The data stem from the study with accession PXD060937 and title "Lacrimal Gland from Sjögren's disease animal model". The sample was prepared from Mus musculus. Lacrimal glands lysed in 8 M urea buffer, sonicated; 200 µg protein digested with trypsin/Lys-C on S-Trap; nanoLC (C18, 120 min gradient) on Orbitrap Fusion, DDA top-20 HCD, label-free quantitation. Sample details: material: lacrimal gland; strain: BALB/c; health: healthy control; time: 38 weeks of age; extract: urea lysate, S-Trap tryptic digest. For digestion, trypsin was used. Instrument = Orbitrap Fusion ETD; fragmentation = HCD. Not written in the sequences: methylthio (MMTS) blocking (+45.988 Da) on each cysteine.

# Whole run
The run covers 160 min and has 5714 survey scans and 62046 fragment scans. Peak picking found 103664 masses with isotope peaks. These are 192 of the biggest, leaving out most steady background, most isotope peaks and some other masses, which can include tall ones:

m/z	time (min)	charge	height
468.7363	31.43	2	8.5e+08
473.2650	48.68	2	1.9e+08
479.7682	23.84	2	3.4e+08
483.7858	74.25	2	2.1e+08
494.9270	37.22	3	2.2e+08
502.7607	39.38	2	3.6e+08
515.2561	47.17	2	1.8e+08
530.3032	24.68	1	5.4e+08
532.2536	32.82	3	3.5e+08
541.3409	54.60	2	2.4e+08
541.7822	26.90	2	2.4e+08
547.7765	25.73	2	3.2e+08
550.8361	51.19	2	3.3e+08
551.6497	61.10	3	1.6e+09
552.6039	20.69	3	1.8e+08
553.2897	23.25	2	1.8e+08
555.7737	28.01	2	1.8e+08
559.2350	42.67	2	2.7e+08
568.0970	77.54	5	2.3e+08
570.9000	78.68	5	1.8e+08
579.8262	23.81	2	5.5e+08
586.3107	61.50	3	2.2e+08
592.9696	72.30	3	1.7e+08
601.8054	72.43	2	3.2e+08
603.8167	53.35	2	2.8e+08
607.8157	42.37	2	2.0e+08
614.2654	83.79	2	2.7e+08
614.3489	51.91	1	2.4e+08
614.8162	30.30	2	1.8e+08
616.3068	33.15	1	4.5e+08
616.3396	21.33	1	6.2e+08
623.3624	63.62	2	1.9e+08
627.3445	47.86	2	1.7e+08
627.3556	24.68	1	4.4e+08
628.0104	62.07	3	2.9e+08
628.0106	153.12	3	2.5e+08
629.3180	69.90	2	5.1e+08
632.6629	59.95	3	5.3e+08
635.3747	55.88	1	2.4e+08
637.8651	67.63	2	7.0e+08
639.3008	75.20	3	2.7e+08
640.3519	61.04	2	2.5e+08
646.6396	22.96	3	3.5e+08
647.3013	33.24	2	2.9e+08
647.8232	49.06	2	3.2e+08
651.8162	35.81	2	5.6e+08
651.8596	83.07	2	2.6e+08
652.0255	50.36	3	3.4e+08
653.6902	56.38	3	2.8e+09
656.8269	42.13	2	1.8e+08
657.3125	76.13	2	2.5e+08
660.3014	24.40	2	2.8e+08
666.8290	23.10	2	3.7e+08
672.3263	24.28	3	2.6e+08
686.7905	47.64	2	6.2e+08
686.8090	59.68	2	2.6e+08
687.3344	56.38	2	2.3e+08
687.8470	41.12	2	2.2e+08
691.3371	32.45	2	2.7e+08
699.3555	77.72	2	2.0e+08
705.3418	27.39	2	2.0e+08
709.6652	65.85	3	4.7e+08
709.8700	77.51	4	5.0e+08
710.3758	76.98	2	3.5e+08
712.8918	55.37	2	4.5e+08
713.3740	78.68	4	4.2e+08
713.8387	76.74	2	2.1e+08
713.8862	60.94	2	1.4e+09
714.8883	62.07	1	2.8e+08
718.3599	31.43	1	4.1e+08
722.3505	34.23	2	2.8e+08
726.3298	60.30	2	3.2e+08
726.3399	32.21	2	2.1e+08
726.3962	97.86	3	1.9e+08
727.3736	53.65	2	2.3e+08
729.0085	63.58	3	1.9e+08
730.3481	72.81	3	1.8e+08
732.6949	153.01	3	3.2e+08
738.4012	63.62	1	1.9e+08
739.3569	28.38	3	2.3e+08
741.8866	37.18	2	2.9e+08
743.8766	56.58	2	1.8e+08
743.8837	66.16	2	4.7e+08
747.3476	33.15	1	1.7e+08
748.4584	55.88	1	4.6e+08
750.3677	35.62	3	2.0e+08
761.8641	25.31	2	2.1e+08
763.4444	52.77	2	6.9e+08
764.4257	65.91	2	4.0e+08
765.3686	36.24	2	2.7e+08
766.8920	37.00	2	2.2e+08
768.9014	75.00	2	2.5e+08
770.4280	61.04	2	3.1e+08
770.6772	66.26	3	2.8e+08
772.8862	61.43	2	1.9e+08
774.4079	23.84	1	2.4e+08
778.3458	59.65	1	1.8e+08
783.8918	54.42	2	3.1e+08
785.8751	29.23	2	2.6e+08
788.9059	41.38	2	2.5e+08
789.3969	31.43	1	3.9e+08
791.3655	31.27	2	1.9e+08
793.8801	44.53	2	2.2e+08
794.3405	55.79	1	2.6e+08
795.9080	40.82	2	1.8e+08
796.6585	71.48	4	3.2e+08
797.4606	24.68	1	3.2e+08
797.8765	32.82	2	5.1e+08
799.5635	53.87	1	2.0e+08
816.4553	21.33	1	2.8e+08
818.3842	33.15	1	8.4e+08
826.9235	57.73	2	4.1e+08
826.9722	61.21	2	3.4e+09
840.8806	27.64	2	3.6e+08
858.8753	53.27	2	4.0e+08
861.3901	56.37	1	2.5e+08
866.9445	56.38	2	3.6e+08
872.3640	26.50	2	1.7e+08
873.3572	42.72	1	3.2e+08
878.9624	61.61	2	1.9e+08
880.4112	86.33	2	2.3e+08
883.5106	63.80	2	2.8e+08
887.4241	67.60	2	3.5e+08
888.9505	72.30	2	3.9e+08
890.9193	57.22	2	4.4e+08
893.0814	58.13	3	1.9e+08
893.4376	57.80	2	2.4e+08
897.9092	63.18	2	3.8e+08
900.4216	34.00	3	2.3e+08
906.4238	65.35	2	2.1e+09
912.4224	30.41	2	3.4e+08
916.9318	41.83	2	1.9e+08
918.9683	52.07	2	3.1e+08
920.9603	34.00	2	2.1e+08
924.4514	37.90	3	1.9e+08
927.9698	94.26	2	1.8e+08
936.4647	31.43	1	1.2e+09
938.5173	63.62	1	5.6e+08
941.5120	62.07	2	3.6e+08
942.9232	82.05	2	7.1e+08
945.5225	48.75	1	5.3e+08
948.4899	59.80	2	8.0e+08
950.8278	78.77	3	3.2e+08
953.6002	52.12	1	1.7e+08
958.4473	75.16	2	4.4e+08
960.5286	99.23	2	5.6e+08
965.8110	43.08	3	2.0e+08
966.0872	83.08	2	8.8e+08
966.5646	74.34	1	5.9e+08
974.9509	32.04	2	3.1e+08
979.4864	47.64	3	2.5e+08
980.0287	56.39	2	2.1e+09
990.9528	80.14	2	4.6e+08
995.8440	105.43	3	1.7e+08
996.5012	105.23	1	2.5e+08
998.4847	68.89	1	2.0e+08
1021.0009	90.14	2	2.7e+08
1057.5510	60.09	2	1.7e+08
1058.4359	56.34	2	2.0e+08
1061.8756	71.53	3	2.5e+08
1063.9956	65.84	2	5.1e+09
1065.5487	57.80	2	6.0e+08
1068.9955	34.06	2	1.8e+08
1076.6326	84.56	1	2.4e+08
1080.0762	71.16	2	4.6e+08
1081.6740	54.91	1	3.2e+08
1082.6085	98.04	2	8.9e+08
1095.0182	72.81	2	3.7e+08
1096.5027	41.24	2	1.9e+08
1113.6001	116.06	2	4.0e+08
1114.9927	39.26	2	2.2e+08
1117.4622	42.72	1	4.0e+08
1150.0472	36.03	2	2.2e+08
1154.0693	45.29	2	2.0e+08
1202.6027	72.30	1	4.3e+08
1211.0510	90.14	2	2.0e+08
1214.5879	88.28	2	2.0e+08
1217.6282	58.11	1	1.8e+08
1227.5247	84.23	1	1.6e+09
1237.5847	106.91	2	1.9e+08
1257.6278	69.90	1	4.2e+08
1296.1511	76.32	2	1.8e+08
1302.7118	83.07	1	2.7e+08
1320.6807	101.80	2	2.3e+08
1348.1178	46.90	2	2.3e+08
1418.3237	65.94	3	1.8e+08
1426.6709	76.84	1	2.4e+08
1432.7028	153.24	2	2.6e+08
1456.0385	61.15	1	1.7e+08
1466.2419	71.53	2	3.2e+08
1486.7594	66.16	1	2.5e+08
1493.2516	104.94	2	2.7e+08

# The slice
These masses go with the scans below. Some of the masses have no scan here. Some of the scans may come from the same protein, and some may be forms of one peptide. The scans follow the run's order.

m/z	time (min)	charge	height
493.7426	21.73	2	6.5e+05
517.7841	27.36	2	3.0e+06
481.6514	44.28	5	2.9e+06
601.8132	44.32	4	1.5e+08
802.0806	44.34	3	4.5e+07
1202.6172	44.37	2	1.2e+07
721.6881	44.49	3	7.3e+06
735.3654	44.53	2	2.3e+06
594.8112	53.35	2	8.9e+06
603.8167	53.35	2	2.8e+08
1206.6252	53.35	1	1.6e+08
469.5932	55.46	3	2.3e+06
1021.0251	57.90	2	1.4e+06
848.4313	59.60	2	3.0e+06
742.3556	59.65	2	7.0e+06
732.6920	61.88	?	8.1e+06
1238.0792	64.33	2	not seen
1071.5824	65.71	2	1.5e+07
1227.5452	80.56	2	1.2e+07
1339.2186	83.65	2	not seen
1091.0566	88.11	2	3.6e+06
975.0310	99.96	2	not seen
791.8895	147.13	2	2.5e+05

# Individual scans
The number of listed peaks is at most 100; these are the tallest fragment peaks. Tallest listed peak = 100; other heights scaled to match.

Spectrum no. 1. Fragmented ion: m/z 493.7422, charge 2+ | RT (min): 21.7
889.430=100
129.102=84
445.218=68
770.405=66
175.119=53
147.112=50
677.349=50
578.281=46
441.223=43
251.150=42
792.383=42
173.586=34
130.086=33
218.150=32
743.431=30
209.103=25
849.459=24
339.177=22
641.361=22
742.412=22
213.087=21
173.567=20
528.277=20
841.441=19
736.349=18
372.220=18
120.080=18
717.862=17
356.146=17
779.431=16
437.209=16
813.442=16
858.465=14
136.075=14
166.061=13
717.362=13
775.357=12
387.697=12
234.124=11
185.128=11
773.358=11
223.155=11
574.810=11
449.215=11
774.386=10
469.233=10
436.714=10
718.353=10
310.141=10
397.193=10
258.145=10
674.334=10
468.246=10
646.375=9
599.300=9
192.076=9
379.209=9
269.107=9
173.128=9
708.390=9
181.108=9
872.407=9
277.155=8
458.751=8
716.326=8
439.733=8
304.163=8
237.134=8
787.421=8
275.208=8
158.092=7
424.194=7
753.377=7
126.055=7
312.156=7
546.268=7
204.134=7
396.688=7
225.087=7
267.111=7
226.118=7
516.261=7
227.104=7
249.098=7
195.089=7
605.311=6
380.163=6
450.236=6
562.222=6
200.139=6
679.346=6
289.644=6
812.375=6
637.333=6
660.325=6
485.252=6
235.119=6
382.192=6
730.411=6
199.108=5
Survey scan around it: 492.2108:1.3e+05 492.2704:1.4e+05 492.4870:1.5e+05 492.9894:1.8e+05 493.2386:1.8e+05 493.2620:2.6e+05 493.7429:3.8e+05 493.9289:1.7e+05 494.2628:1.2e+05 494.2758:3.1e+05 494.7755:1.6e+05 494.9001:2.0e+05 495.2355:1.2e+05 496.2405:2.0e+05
What each peak is:
y1+ +R: 175.12
y2+ +E: 304.16
y3+ +H: 441.22
b4+: 445.22
b5+ +T: 546.27
b7+ +HE: 812.38
y1-NH3+: 158.09
y3-NH3+: 424.19
Leading candidate: (pyro)-QVPHTHER, probability 85%
From: WD repeat-containing protein 64 (Wdr64, Q9D565)
Likely also present: RLEELEAK/2 at m/z 494.28, with y1+ 147.11, y2+ 218.15, b4+ 528.28, b5+ 641.36, b6+ 770.41, b7+ 841.44

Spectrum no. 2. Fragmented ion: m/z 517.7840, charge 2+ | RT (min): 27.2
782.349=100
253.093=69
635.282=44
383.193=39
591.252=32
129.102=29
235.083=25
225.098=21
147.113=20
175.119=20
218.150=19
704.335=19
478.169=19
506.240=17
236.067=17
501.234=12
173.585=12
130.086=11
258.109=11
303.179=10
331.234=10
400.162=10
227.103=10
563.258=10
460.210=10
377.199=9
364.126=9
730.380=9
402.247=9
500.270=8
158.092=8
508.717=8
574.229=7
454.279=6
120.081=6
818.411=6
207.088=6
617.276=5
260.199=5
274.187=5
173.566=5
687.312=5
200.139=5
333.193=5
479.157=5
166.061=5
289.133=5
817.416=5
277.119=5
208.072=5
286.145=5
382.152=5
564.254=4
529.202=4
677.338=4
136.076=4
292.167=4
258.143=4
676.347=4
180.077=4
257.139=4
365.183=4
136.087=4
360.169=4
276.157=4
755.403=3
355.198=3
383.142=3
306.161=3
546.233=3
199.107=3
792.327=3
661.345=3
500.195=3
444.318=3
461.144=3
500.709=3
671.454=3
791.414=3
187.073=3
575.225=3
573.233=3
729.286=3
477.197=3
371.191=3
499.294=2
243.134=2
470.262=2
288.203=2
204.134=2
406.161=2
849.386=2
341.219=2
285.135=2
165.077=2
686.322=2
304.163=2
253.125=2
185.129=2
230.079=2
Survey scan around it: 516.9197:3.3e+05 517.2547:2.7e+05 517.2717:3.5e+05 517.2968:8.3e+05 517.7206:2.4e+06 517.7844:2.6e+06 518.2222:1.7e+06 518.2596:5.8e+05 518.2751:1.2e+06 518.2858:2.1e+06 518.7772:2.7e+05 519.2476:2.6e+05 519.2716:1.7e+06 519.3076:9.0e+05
What each peak is:
y1+ +K: 147.11
y2+ +A: 218.15
y3+ +I: 331.23
y4+ +I: 444.32
b2+ +DH: 253.09
b3+ +E(-h2o): 364.13
b4+ +N: 478.17
b5+ +I: 591.25
b6+ +I: 704.34
b7+ +I: 817.42
y1-H2O+: 129.10
y1-NH3+: 130.09
y2-H2O+: 200.14
b2-H2O+: 235.08
b4-NH3+: 461.14
b5-NH3+: 574.23
b6-H2O+: 686.32
b6-NH3+: 687.31
a2+: 225.10
a5+: 563.26
a6+: 676.35
int NII: 341.22
Leading candidate: DHE(-h2o)NIIIAK, probability 90%
From: Protein disulfide-isomerase (P4hb, P09103)

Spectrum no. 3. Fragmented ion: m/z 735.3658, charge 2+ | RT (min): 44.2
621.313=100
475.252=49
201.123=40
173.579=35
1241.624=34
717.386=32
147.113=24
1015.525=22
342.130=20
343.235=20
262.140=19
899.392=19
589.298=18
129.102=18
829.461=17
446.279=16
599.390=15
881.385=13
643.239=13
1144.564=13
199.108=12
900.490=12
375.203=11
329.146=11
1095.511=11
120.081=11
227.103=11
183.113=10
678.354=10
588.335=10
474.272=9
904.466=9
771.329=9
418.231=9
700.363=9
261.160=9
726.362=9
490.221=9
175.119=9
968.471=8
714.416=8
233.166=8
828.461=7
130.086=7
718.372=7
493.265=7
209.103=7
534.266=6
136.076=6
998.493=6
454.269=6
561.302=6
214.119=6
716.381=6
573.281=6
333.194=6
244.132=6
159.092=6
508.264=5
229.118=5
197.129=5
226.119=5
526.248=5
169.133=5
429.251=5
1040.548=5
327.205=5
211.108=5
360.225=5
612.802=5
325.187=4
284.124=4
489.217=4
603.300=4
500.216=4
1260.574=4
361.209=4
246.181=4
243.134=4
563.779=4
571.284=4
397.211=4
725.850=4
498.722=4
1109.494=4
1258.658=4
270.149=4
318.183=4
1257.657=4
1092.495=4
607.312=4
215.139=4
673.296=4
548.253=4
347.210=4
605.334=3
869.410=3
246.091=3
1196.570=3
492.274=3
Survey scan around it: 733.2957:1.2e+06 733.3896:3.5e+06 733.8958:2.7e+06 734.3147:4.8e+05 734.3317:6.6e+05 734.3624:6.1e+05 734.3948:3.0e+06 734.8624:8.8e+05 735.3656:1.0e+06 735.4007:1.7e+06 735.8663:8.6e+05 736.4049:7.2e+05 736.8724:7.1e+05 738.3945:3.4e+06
What each peak is:
y1+ +K: 147.11
y2+ +V: 246.18
y3+ +P: 343.24
y5+ +KQ: 599.39
y6+ +D: 714.42
y7+ +W: 900.49
y8+ +D: 1015.53
y8++: 508.26
y9+ +E: 1144.56
y10+ +P: 1241.62
y10++: 621.31
b2+ +EV: 229.12
y1-H2O+: 129.10
y1-NH3+: 130.09
y4-NH3+: 454.27
y8-NH3+: 998.49
y9-H2O++: 563.78
y10-NH3++: 612.80
b2-H2O+: 211.11
b9-H2O+: 1109.49
a2+: 201.12
p-H2O++: 726.36
int QPV: 325.19
int PED: 342.13
int PEDWD: 643.24
int PEDWDK: 771.33
imm W: 159.09
Leading candidate: EVPEDWDKQPVK, probability 99%
From: Protein disulfide-isomerase (P4hb, P09103)

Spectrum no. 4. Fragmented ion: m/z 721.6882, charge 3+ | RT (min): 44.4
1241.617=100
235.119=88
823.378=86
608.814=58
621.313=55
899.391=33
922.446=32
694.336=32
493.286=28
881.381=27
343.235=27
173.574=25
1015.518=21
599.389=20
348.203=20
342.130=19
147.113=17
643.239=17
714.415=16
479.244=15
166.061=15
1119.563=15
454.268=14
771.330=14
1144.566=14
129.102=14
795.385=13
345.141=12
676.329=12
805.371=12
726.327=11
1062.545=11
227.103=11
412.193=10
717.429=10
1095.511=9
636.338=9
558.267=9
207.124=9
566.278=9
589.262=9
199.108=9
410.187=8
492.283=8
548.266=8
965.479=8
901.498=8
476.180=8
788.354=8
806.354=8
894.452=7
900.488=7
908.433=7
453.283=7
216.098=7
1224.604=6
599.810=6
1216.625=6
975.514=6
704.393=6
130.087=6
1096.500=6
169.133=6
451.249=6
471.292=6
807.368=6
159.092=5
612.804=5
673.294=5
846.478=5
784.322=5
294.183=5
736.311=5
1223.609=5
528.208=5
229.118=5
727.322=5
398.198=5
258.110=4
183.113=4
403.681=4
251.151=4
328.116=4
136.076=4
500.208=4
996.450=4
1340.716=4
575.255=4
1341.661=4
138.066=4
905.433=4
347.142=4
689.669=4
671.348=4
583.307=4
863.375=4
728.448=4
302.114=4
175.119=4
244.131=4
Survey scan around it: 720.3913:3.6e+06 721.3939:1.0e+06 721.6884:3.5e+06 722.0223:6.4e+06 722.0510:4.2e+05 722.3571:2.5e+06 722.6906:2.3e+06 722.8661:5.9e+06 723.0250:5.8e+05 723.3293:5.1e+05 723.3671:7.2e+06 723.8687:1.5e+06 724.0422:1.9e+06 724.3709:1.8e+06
Against scan 3, the neutral mass is about 693.33 Da heavier. Recurring here: that scan's y3+, y5+, y6+, y7+, y8+, y9+, y10+ and y10++. Shifted by that mass: that scan's b2+ to 922.45 (b8+ here).
What each peak is:
y1+ +K: 147.11
y3+ +PV: 343.24
y4+ +Q: 471.29
y5+ +K: 599.39
y6+ +D: 714.42
y7+ +W: 900.49
y8+ +D: 1015.52
y9+ +E: 1144.57
y10+ +P: 1241.62
y10++: 621.31
y15++: 908.43
b2+ +PH: 235.12
b3+ +L: 348.20
b4+ +M: 479.24
b5+ +S: 566.28
b6+ +Q: 694.34
b7+ +E: 823.38
b7++: 412.19
b8+ +V: 922.45
y1-H2O+: 129.10
y1-NH3+: 130.09
y4-H2O+: 453.28
y4-NH3+: 454.27
y10-H2O+: 1223.61
y10-NH3++: 612.80
b5-H2O+: 548.27
b6-H2O+: 676.33
b7-H2O+: 805.37
b7-NH3+: 806.35
b7-NH3++: 403.68
a2+: 207.12
a4+: 451.25
a7+: 795.39
a8+: 894.45
int PE-CO: 199.11
int SQ: 216.10
int PE: 227.10
int EV: 229.12
int DK: 244.13
int HL: 251.15
int QE: 258.11
int DW: 302.11
int PED: 342.13
int SQE: 345.14
int MSQ: 347.14
int MSQE: 476.18
int PEDW: 528.21
int WDKQ: 558.27
int PEDWD: 643.24
int PEDWDK: 771.33
imm W: 159.09
y7+ 13C: 901.50
y10-H2O+ 13C: 1224.60
Leading candidate: PHLMSQEVPEDWDKQPVK, probability 98%
From: Protein disulfide-isomerase (P4hb, P09103)

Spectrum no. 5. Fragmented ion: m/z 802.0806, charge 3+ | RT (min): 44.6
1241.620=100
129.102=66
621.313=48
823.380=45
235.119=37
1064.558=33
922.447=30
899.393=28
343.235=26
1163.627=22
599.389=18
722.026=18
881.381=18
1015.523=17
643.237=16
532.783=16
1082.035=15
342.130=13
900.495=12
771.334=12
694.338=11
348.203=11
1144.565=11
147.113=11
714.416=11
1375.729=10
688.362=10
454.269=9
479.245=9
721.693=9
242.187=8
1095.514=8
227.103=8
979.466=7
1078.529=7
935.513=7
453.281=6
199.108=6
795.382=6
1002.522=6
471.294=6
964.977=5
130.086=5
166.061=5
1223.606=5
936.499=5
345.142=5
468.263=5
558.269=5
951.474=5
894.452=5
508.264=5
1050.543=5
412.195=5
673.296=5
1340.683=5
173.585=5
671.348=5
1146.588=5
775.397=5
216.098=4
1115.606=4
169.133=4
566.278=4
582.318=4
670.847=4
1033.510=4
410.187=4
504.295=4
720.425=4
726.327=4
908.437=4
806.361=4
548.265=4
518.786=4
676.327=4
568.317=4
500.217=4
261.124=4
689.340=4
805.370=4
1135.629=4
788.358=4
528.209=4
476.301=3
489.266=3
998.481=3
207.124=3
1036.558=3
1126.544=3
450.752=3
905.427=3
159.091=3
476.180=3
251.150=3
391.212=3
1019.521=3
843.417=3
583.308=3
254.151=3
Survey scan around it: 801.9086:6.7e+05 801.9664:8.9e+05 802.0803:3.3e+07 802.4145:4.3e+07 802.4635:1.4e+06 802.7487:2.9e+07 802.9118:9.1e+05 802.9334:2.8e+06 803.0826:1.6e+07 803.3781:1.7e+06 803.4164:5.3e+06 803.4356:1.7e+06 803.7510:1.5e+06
Against scan 4, the neutral mass is about 241.18 Da heavier. The peaks in common include scan 4's y5+, y6+, y7+, y8+, y9+, y10+, y10++ and y15++. Moved by the same mass, divided by the ion's charge: scan 4's b2+ to 476.30 (b4+ here), b4+ to 720.43 (b6+ here), b6+ to 935.51 (b8+ here), b7+ to 1064.56 (b9+ here), b7++ to 532.78 (b9++ here).
What each peak is:
y1+ +K: 147.11
y3+ +PV: 343.24
y4+ +Q: 471.29
y5+ +K: 599.39
y6+ +D: 714.42
y7+ +W: 900.50
y7++: 450.75
y8+ +D: 1015.52
y8++: 508.26
y9+ +E: 1144.57
y10+ +P: 1241.62
y10++: 621.31
y11+ +V: 1340.68
y11++: 670.85
y15++: 908.44
y16++ +L: 964.98
y17++ +H: 1033.51
y17+++: 689.34
y18++ +P: 1082.04
y18+++: 721.69
b2+ +IK: 242.19
b4+ +PH: 476.30
b6+ +LM: 720.43
b8+ +SQ: 935.51
b8++: 468.26
b9+ +E: 1064.56
b9++: 532.78
b10+ +V: 1163.63
b10++: 582.32
y1-H2O+: 129.10
y1-NH3+: 130.09
y4-H2O+: 453.28
y4-NH3+: 454.27
y10-H2O+: 1223.61
a9+: 1036.56
a10+: 1135.63
int PE-CO: 199.11
int PH-CO: 207.12
int SQ: 216.10
int PE: 227.10
int PH: 235.12
int HL: 251.15
int PED: 342.13
int SQE: 345.14
int PHL: 348.20
int MSQE: 476.18
int PHLM: 479.25
int PEDW: 528.21
int WDKQ: 558.27
int PHLMS: 566.28
int PEDWD: 643.24
int PHLMSQ: 694.34
int PEDWDK: 771.33
imm W: 159.09
y11++ 13C: 671.35
y18+++ 13C: 722.03
Leading candidate: IKPHLMSQEVPEDWDKQPVK, probability 99%
From: Protein disulfide-isomerase (P4hb, P09103)

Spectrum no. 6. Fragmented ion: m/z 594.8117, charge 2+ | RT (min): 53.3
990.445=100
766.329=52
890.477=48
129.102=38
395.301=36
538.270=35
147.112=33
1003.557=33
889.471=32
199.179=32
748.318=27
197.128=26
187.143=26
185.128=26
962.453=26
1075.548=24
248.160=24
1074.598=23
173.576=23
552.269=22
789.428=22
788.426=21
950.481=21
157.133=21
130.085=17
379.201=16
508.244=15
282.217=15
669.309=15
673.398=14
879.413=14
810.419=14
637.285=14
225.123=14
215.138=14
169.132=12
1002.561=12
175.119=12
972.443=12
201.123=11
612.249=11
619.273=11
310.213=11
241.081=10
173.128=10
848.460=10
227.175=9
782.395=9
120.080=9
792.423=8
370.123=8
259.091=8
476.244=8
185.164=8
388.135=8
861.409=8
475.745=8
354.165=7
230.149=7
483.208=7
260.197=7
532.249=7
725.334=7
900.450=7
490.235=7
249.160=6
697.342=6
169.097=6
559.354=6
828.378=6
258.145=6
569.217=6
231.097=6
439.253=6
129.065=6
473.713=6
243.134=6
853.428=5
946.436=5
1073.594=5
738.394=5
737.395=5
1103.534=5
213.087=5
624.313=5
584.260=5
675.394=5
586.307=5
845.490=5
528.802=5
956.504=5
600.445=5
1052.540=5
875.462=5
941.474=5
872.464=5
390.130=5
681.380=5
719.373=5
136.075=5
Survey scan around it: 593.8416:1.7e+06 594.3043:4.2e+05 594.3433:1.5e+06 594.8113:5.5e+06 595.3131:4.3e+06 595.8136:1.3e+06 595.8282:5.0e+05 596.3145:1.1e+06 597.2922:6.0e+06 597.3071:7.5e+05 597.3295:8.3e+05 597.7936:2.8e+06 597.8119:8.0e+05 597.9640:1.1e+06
What each peak is:
y1+ +K: 147.11
y2+ +T: 248.16
y3+ +M: 379.20
y4+ +E: 508.24
y5+ +E: 637.29
y6+ +E: 766.33
y7+ +L: 879.41
y8+ +T(-h2o): 962.45
y9++ +I: 538.27
b2+ +LI: 227.18
b3+ +T(-h2o): 310.21
b6+ +LEE: 681.38
b7+ +E: 810.42
b8+ +M: 941.47
y1-H2O+: 129.10
y1-NH3+: 130.09
y2-H2O+: 230.15
y4-H2O+: 490.24
y5-H2O+: 619.27
y6-H2O+: 748.32
y7-H2O+: 861.41
b7-H2O+: 792.42
a2+: 199.18
a3+: 282.22
p-NH3++: 586.31
int EEE-H2O: 370.12
int EEE: 388.14
int EEM: 390.13
int IT(-h2o)LE: 439.25
Leading candidate: LIT(-h2o)LEEEMTK, probability 90%
From: Protein disulfide-isomerase (P4hb, P09103)

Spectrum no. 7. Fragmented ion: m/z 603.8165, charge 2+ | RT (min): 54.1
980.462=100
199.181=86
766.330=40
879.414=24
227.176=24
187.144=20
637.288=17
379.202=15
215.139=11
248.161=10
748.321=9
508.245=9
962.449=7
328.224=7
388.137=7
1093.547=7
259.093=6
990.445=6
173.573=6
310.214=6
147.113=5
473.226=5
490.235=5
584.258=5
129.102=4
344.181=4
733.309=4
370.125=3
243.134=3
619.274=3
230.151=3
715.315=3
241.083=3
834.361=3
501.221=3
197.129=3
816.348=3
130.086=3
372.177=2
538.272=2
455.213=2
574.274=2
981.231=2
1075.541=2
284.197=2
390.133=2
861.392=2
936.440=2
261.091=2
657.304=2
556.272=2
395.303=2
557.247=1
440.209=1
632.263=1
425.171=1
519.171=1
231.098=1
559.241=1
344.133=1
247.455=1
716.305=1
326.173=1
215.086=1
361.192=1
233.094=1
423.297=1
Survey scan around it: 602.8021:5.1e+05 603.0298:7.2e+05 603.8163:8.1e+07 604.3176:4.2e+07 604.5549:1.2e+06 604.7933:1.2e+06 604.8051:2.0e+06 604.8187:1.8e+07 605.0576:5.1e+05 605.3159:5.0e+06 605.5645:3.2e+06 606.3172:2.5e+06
Relative to scan 6, this peptide measures about 18.01 Da heavier. Recurring here: that scan's b2+, y1+, y2+, y3+, y4+, y5+, y6+ and y7+. Shifted by that mass: scan 6's b3+ to 328.22, y8+ to 980.46.
What each peak is:
y1+ +K: 147.11
y2+ +T: 248.16
y3+ +M: 379.20
y4+ +E: 508.25
y5+ +E: 637.29
y6+ +E: 766.33
y7+ +L: 879.41
y7++: 440.21
y8+ +T: 980.46
y9+ +I: 1093.55
b2+ +LI: 227.18
b3+ +T: 328.22
y1-H2O+: 129.10
y1-NH3+: 130.09
y2-H2O+: 230.15
y3-H2O+: 361.19
y4-H2O+: 490.24
y5-H2O+: 619.27
y6-H2O+: 748.32
y8-H2O+: 962.45
y9-H2O+: 1075.54
y9-H2O++: 538.27
b3-H2O+: 310.21
b4-H2O+: 423.30
a2+: 199.18
int IT-CO: 187.14
int IT-H2O: 197.13
int MT-H2O: 215.09
int IT: 215.14
int EE-CO: 231.10
int MT: 233.09
int EE-H2O: 241.08
int LE: 243.13
int EE: 259.09
int EM: 261.09
int TLE-H2O: 326.17
int TLE: 344.18
int EEE-H2O: 370.13
int LEE: 372.18
int EEE: 388.14
int EEM: 390.13
int TLEE: 473.23
int LEEE: 501.22
Leading candidate: LITLEEEMTK, probability 99%
From: Protein disulfide-isomerase (P4hb, P09103)

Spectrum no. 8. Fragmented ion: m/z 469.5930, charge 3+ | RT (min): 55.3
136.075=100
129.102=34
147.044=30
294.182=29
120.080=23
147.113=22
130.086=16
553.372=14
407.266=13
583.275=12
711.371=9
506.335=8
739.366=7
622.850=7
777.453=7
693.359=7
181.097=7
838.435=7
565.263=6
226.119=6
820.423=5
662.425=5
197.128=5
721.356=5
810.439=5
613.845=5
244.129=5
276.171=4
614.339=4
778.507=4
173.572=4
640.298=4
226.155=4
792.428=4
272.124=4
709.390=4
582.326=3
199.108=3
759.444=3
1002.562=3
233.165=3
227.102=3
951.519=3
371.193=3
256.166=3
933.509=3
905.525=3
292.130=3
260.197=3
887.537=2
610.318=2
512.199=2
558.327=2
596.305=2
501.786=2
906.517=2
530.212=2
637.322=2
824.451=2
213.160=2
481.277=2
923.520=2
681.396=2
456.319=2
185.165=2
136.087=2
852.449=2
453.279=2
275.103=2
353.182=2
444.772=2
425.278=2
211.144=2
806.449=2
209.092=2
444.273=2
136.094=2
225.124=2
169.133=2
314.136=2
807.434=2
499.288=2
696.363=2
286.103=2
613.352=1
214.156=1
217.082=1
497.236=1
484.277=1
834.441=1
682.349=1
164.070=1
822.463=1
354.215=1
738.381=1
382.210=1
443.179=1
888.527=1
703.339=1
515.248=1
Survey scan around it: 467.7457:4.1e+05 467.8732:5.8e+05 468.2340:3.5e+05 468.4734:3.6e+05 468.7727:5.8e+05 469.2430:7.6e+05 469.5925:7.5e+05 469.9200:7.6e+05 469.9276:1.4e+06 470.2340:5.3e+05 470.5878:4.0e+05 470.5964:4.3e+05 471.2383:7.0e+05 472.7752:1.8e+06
What each peak is: none made
Leading candidate: unidentified

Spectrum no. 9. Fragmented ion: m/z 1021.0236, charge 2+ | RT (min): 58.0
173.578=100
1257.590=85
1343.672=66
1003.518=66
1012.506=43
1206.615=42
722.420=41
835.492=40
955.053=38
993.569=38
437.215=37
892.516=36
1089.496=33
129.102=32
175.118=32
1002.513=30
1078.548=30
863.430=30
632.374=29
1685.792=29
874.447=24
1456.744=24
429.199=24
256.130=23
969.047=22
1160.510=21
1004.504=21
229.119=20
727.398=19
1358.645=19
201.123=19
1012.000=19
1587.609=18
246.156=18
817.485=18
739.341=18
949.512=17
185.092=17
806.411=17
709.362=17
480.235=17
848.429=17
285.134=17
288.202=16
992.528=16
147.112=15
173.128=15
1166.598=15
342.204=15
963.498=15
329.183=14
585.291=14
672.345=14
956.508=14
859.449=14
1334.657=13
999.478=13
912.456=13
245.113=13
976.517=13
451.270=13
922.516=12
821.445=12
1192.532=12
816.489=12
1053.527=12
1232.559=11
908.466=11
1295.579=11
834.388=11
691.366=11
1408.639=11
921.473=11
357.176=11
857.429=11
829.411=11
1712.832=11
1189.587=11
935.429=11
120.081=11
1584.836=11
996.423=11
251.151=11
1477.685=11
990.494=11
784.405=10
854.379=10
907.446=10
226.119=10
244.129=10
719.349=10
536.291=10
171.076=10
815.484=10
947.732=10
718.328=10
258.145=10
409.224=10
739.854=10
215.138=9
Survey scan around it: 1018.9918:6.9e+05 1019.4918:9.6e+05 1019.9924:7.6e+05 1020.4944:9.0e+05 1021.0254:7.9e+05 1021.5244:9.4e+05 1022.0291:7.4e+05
What each peak is:
y1+ +R: 175.12
y2+ +L: 288.20
y3+ +Y: 451.27
y6+ +EQL: 821.45
y7+ +Q: 949.51
y8+ +E: 1078.55
y9+ +Q: 1206.62
y10+ +H: 1343.67
y10++: 672.35
y11+ +L: 1456.74
y12+ +Q: 1584.84
b2+ +SL: 201.12
b3+ +Q: 329.18
b5+ +QQ: 585.29
b8+ +LHQ: 963.50
b12+: 1477.69
b12++: 739.34
y9-NH3+: 1189.59
y12-NH3++: 784.41
y13-NH3++: 848.43
y14-NH3++: 912.46
a2+: 173.13
p-NH3++: 1012.51
Leading candidate: SLQQQLHQEQEQLYLR, probability 99%
From: CDP-diacylglycerol--glycerol-3-phosphate 3-phosphatidyltransferase, mitochondrial (Pgs1, Q8BHF7)

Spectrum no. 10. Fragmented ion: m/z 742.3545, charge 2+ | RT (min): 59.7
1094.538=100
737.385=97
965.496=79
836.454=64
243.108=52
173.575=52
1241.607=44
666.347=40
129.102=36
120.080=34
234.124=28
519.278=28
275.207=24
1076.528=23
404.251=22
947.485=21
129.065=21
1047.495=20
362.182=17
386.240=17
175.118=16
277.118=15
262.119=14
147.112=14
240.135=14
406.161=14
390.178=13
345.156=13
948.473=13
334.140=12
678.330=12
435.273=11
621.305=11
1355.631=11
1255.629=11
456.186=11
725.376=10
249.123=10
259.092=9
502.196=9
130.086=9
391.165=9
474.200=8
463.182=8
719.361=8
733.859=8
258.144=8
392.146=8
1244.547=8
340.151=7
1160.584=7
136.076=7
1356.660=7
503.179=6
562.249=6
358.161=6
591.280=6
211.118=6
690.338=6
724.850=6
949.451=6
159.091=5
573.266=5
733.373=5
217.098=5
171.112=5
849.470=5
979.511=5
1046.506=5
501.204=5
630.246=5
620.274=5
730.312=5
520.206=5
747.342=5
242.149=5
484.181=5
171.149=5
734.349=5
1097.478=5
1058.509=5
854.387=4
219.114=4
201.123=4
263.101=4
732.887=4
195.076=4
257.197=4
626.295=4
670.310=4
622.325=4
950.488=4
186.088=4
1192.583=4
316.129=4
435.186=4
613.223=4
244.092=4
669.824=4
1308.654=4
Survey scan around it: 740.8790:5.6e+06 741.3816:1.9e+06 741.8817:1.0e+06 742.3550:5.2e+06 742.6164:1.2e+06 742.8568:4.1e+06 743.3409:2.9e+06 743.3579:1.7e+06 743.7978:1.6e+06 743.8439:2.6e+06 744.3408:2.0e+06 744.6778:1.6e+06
What each peak is:
y1+ +K: 147.11
y2+ +K: 275.21
y3+ +E: 404.25
y4+ +D: 519.28
y5+ +F: 666.35
y6+ +A: 737.39
y7+ +V: 836.45
y8+ +E: 965.50
y9+ +E: 1094.54
y10+ +F: 1241.61
y10++: 621.31
y11++ +N: 678.33
b2+ +GA: 129.07
b3+ +N: 243.11
b4+ +F: 390.18
y1-H2O+: 129.10
y1-NH3+: 130.09
y2-H2O+: 257.20
y3-H2O+: 386.24
y8-H2O+: 947.49
y8-NH3+: 948.47
y9-H2O+: 1076.53
b5-H2O+: 501.20
b5-NH3+: 502.20
b7-NH3+: 730.31
a4+: 362.18
int VA: 171.11
int AN: 186.09
int AF: 219.11
int NF-CO: 234.12
int EK-H2O: 240.14
int FE-CO: 249.12
int EK: 258.14
int EE: 259.09
int NF: 262.12
int FD: 263.10
int FE: 277.12
int AFD: 334.14
int EEV-H2O: 340.15
int EEV: 358.16
int NFE: 391.17
int FDE: 392.15
int FEE: 406.16
int AFDE: 463.18
int NFEE: 520.21
imm F: 120.08
Leading candidate: GANFEEVAFDEKK, probability 99%
From: Protein disulfide-isomerase (P4hb, P09103)

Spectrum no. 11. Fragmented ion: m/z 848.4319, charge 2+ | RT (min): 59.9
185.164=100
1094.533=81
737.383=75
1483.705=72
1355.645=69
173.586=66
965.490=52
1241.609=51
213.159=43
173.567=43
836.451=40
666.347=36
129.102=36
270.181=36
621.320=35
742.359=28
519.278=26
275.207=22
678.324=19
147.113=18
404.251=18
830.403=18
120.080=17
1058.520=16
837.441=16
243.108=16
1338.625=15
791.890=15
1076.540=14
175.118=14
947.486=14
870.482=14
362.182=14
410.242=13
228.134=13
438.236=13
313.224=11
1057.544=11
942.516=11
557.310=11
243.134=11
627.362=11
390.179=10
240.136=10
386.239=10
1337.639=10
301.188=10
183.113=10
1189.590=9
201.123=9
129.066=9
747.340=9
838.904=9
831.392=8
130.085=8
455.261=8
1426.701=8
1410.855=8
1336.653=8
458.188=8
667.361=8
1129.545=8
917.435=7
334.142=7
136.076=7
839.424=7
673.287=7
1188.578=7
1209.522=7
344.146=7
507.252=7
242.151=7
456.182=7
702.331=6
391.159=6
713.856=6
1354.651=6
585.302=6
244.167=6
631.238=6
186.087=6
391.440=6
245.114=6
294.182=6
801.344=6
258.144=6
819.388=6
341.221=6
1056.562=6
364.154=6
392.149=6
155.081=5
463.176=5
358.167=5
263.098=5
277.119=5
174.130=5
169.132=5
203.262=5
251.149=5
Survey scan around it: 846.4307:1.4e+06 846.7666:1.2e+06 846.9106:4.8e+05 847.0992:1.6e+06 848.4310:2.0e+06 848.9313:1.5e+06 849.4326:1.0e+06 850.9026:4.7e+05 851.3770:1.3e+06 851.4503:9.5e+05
Relative to scan 10, this peptide measures about 212.15 Da heavier. The peaks in common include scan 10's y4+, y5+, y6+, y7+, y8+, y9+, y10+ and y11++. Moved by the same mass: that scan's b2+ to 341.22 (b4+ here), b3+ to 455.26 (b5+ here).
What each peak is:
y1+ +K: 147.11
y2+ +K: 275.21
y3+ +E: 404.25
y4+ +D: 519.28
y5+ +F: 666.35
y6+ +A: 737.38
y7+ +V: 836.45
y8+ +E: 965.49
y9+ +E: 1094.53
y10+ +F: 1241.61
y11+ +N: 1355.65
y11++: 678.32
y12+ +A: 1426.70
y12++: 713.86
y13+ +G: 1483.71
y13++: 742.36
y14++ +V: 791.89
b2+ +LV: 213.16
b3+ +G: 270.18
b4+ +A: 341.22
b5+ +N: 455.26
y1-H2O+: 129.10
y1-NH3+: 130.09
y3-H2O+: 386.24
y8-H2O+: 947.49
y9-H2O+: 1076.54
y11-H2O+: 1337.64
y11-NH3+: 1338.63
b5-NH3+: 438.24
b6-NH3+: 585.30
a2+: 185.16
a4+: 313.22
p-H2O++: 839.42
int GA: 129.07
int AN: 186.09
int VGA: 228.13
int EK-H2O: 240.14
int GAN: 243.11
int EK: 258.14
int FE: 277.12
int AFD: 334.14
int GANF: 390.18
int NFE: 391.16
imm F: 120.08
Leading candidate: LVGANFEEVAFDEKK, probability 99%
From: Protein disulfide-isomerase (P4hb, P09103)

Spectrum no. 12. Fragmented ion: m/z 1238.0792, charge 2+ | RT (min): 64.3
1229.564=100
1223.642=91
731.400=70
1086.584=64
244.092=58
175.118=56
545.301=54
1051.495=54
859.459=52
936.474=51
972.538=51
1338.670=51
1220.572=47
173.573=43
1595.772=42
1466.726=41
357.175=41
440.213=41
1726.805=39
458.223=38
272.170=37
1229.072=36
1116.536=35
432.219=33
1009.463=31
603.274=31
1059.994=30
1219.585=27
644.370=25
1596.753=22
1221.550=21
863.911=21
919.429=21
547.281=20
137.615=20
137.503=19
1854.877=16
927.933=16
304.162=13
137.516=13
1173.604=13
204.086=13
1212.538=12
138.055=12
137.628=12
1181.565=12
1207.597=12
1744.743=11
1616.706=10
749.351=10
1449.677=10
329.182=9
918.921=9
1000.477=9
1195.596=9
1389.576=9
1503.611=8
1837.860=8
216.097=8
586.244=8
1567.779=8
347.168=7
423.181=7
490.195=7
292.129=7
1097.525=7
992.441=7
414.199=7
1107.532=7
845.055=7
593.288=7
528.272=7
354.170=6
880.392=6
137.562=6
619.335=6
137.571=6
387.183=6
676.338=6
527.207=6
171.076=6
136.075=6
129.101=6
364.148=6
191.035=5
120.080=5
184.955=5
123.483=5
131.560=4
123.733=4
What each peak is:
y1+ +R: 175.12
y2+ +E: 304.16
y3+ +Q: 432.22
y4+ +L: 545.30
y5+ +V: 644.37
y6+ +S: 731.40
y7+ +Q: 859.46
y8+ +L: 972.54
y9+ +N: 1086.58
y10+ +H: 1223.64
y11+ +D: 1338.67
y12+ +Q: 1466.73
y13+ +E: 1595.77
y14+ +M: 1726.81
y14++: 863.91
y15+ +Q: 1854.88
y15++: 927.93
y16++ +Y: 1009.46
y17++ +T: 1059.99
y18++ +L: 1116.54
b2+ +NE: 244.09
b3+ +L: 357.18
b4+ +T: 458.22
b6+ +YQ: 749.35
b7+ +M: 880.39
b11+: 1389.58
b12+ +N: 1503.61
b13+ +L: 1616.71
b14+ +Q: 1744.74
y4-NH3+: 528.27
y15-NH3+: 1837.86
y15-NH3++: 919.43
y18-H2O++: 1107.53
b4-H2O+: 440.21
b5-H2O+: 603.27
a2+: 216.10
a3+: 329.18
p-H2O++: 1229.07
p-NH3++: 1229.56
int YQ: 292.13
imm Y: 136.08
Leading candidate: NELTYQMEQDHNLQSVLQER, probability 99%
From: ATP-dependent RNA helicase A (Dhx9, O70133)

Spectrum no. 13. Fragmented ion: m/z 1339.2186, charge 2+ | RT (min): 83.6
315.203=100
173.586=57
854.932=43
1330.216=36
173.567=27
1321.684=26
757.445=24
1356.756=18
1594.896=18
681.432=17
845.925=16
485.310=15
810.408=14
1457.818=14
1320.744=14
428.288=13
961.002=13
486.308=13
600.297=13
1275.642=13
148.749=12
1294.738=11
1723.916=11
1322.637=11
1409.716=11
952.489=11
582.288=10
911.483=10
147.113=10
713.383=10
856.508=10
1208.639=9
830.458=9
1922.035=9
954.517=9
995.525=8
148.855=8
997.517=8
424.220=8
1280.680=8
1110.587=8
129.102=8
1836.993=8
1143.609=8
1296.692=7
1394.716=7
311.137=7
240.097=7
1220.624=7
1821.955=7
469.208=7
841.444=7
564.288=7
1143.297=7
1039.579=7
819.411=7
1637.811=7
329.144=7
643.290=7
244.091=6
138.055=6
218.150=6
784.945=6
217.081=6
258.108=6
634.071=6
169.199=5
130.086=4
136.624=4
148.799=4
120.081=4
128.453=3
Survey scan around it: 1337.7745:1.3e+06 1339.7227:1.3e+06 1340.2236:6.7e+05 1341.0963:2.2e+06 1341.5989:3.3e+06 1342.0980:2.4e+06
What each peak is:
y1+ +K: 147.11
y2+ +A: 218.15
y3+ +P: 315.20
y4+ +L: 428.29
y7+ +SEL: 757.45
y8+ +V: 856.51
y13+: 1356.76
y14+ +T: 1457.82
y15+ +H: 1594.90
y16+ +E: 1723.92
y17+ +L: 1836.99
y19++ +LQ: 1039.58
b2+ +EQ: 258.11
b3+ +A: 329.14
b6+ +LSA: 600.30
b7+ +L: 713.38
b8+ +Q: 841.44
b9+ +L: 954.52
b11+ +EH: 1220.62
b12+ +T: 1321.68
b15+ +STQ: 1637.81
b15++: 819.41
b16++ +A: 854.93
b17+ +L: 1821.96
b17++: 911.48
b18++ +V: 961.00
y1-H2O+: 129.10
y1-NH3+: 130.09
b2-H2O+: 240.10
b3-H2O+: 311.14
b4-H2O+: 424.22
b6-H2O+: 582.29
b15-H2O++: 810.41
b16-H2O++: 845.93
b18-NH3++: 952.49
b19-H2O++: 995.53
p-H2O++: 1330.22
int SE: 217.08
Leading candidate: EQALSALQLEHTSTQALVSELLPAK, probability 99%
From: Nuclear mitotic apparatus protein 1 (Numa1, E9Q7G0)

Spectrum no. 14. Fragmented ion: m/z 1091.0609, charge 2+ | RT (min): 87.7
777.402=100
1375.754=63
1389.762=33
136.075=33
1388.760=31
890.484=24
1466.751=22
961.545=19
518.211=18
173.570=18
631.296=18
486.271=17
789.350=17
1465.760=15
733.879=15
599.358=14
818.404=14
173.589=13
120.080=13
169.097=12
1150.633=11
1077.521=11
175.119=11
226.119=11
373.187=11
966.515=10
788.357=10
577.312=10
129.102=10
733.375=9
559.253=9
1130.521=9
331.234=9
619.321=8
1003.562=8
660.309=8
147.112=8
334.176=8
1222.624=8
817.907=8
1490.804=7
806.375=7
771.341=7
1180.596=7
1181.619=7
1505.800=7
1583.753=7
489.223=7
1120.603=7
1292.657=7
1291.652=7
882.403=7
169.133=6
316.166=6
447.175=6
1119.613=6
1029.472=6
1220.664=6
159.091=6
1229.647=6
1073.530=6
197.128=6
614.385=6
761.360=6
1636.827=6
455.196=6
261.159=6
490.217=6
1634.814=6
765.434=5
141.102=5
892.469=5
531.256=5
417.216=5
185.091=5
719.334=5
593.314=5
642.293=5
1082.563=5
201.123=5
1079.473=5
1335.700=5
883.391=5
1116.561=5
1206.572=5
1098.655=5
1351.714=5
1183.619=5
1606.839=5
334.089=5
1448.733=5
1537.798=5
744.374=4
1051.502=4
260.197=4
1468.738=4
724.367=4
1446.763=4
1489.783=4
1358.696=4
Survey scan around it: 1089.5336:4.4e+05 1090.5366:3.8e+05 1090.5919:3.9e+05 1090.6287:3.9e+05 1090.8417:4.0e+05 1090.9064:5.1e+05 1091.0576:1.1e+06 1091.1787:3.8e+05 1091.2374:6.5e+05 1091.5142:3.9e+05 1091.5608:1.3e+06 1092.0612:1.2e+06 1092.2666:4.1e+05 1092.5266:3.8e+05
What each peak is:
y1+ +K: 147.11
y2+ +I: 260.20
y3+ +A: 331.23
y5+ +CI: 593.31
y7+ +PS: 777.40
y8+ +I: 890.48
y9+ +I: 1003.56
y10+ +F: 1150.63
y12+ +PQ: 1375.75
b3+ +LGY: 334.18
b8+: 806.38
b12+: 1291.65
y1-H2O+: 129.10
y13-NH3++: 744.37
b3-H2O+: 316.17
b6-NH3+: 559.25
b7-NH3+: 660.31
b8-H2O+: 788.36
b8-NH3+: 789.35
p-NH3++: 1082.56
int PSC: 334.09
int PQF: 373.19
int IPSC: 447.18
int PQFI: 486.27
int PSCIA: 518.21
int PQFII: 599.36
int PSCIAI: 631.30
imm F: 120.08
imm Y: 136.08
b12+ 13C: 1292.66
Leading candidate: LGYAGNTEPQFIIPSCIAIK, probability 99%
From: Actin-related protein 3 (Actr3, Q99JY9)

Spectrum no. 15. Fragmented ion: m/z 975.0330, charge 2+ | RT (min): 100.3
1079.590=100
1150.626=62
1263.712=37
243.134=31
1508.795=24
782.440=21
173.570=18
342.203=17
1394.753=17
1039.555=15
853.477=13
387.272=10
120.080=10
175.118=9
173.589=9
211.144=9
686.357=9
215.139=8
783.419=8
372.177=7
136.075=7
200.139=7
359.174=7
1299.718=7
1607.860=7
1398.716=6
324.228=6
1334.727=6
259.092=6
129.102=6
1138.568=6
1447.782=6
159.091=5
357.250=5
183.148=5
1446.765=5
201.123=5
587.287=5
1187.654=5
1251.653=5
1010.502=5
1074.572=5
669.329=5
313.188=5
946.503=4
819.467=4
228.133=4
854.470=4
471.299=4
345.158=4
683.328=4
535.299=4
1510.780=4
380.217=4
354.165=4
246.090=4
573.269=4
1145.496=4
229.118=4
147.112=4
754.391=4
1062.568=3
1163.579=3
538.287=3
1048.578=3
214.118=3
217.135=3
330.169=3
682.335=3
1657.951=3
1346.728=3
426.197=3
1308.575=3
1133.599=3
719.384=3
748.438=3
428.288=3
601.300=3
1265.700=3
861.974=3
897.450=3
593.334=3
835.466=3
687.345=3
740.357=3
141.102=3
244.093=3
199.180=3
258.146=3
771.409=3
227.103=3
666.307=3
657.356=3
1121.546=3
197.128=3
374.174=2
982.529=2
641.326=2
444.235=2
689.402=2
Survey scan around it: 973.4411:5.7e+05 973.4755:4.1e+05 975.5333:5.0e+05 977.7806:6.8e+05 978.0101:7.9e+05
What each peak is:
y1+ +R: 175.12
y3+ +IV: 387.27
y6+ +VFD: 748.44
y7+ +A: 819.47
y8+ +Y: 982.53
y9+ +P: 1079.59
y10+ +A: 1150.63
y11+ +L: 1263.71
y12+ +M: 1394.75
y13+ +N: 1508.80
y14+ +V: 1607.86
b2+ +IE: 243.13
b3+ +V: 342.20
b6+ +VNM: 686.36
b13+: 1447.78
y9-NH3+: 1062.57
y10-NH3+: 1133.60
b5-NH3+: 538.29
b6-NH3+: 669.33
a2+: 215.14
int EV-CO: 201.12
int VN: 214.12
int EV: 229.12
int NM: 246.09
int VVN: 313.19
int VNM: 345.16
int NML: 359.17
imm F: 120.08
imm Y: 136.08
Leading candidate: IEVVNMLAPYAVFDIVR, probability 99%
From: Erlin-1 (Erlin1, Q91X78)

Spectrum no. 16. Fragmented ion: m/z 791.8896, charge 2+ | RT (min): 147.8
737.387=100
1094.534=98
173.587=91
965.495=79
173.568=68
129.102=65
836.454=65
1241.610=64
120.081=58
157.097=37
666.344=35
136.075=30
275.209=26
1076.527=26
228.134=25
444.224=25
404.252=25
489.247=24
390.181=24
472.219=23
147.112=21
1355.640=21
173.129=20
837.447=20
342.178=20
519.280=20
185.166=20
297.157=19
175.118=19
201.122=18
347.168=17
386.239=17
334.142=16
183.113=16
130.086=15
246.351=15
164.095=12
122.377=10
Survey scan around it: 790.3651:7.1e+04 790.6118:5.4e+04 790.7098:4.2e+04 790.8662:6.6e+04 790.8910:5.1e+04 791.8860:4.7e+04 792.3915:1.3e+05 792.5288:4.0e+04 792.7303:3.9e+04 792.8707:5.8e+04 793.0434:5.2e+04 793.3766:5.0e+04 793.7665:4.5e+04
Against scan 10, the neutral mass is about 99.07 Da heavier. The peaks in common include scan 10's y3+, y4+, y5+, y6+, y7+, y8+, y9+ and y10+. Moved by the same mass: scan 10's b2+ to 228.13 (b3+ here), b3+ to 342.18 (b4+ here), b4+ to 489.25 (b5+ here).
What each peak is:
y1+ +K: 147.11
y2+ +K: 275.21
y3+ +E: 404.25
y4+ +D: 519.28
y5+ +F: 666.34
y6+ +A: 737.39
y7+ +V: 836.45
y8+ +E: 965.50
y9+ +E: 1094.53
y10+ +F: 1241.61
y11+ +N: 1355.64
b2+ +VG: 157.10
b3+ +A: 228.13
b4+ +N: 342.18
b5+ +F: 489.25
y1-NH3+: 130.09
y3-H2O+: 386.24
y9-H2O+: 1076.53
b5-NH3+: 472.22
a2+: 129.10
int AFD: 334.14
int GANF: 390.18
imm F: 120.08
Leading candidate: VGANFEEVAFDEKK, probability 99%
From: Protein disulfide-isomerase (P4hb, P09103)

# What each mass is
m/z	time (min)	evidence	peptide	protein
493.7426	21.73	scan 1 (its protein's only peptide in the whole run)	(pyro)-QVPHTHER	Wdr64 (rests on one peptide)
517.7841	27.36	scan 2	DHE(-h2o)NIIIAK	P4hb
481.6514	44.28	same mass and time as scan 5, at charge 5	IKPHLMSQEVPEDWDKQPVK	P4hb
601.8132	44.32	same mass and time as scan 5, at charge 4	IKPHLMSQEVPEDWDKQPVK	P4hb
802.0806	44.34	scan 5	IKPHLMSQEVPEDWDKQPVK	P4hb
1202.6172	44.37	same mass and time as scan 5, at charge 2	IKPHLMSQEVPEDWDKQPVK	P4hb
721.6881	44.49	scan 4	PHLMSQEVPEDWDKQPVK	P4hb
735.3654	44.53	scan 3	EVPEDWDKQPVK	P4hb
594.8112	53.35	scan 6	LIT(-h2o)LEEEMTK	P4hb
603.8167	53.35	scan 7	LITLEEEMTK	P4hb
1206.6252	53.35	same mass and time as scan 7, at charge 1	LITLEEEMTK	P4hb
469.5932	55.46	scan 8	no label	-
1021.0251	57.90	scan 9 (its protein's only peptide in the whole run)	SLQQQLHQEQEQLYLR	Pgs1 (rests on one peptide)
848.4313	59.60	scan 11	LVGANFEEVAFDEKK	P4hb
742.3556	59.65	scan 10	GANFEEVAFDEKK	P4hb
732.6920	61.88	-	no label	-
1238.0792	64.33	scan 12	NELTYQMEQDHNLQSVLQER	Dhx9
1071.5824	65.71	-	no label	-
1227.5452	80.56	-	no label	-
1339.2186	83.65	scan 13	EQALSALQLEHTSTQALVSELLPAK	Numa1
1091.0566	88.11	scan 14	LGYAGNTEPQFIIPSCIAIK	Actr3
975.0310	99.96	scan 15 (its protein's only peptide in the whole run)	IEVVNMLAPYAVFDIVR	Erlin1 (rests on one peptide)
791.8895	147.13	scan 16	VGANFEEVAFDEKK	P4hb

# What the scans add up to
- Scans 2, 3, 4, 5, 6, 7, 10, 11 and 16: 8 peptides of Protein disulfide-isomerase (P4hb, P09103). These scans cover residues 319-328, 353-372, 374-388 and 418-426 of its 509 residues.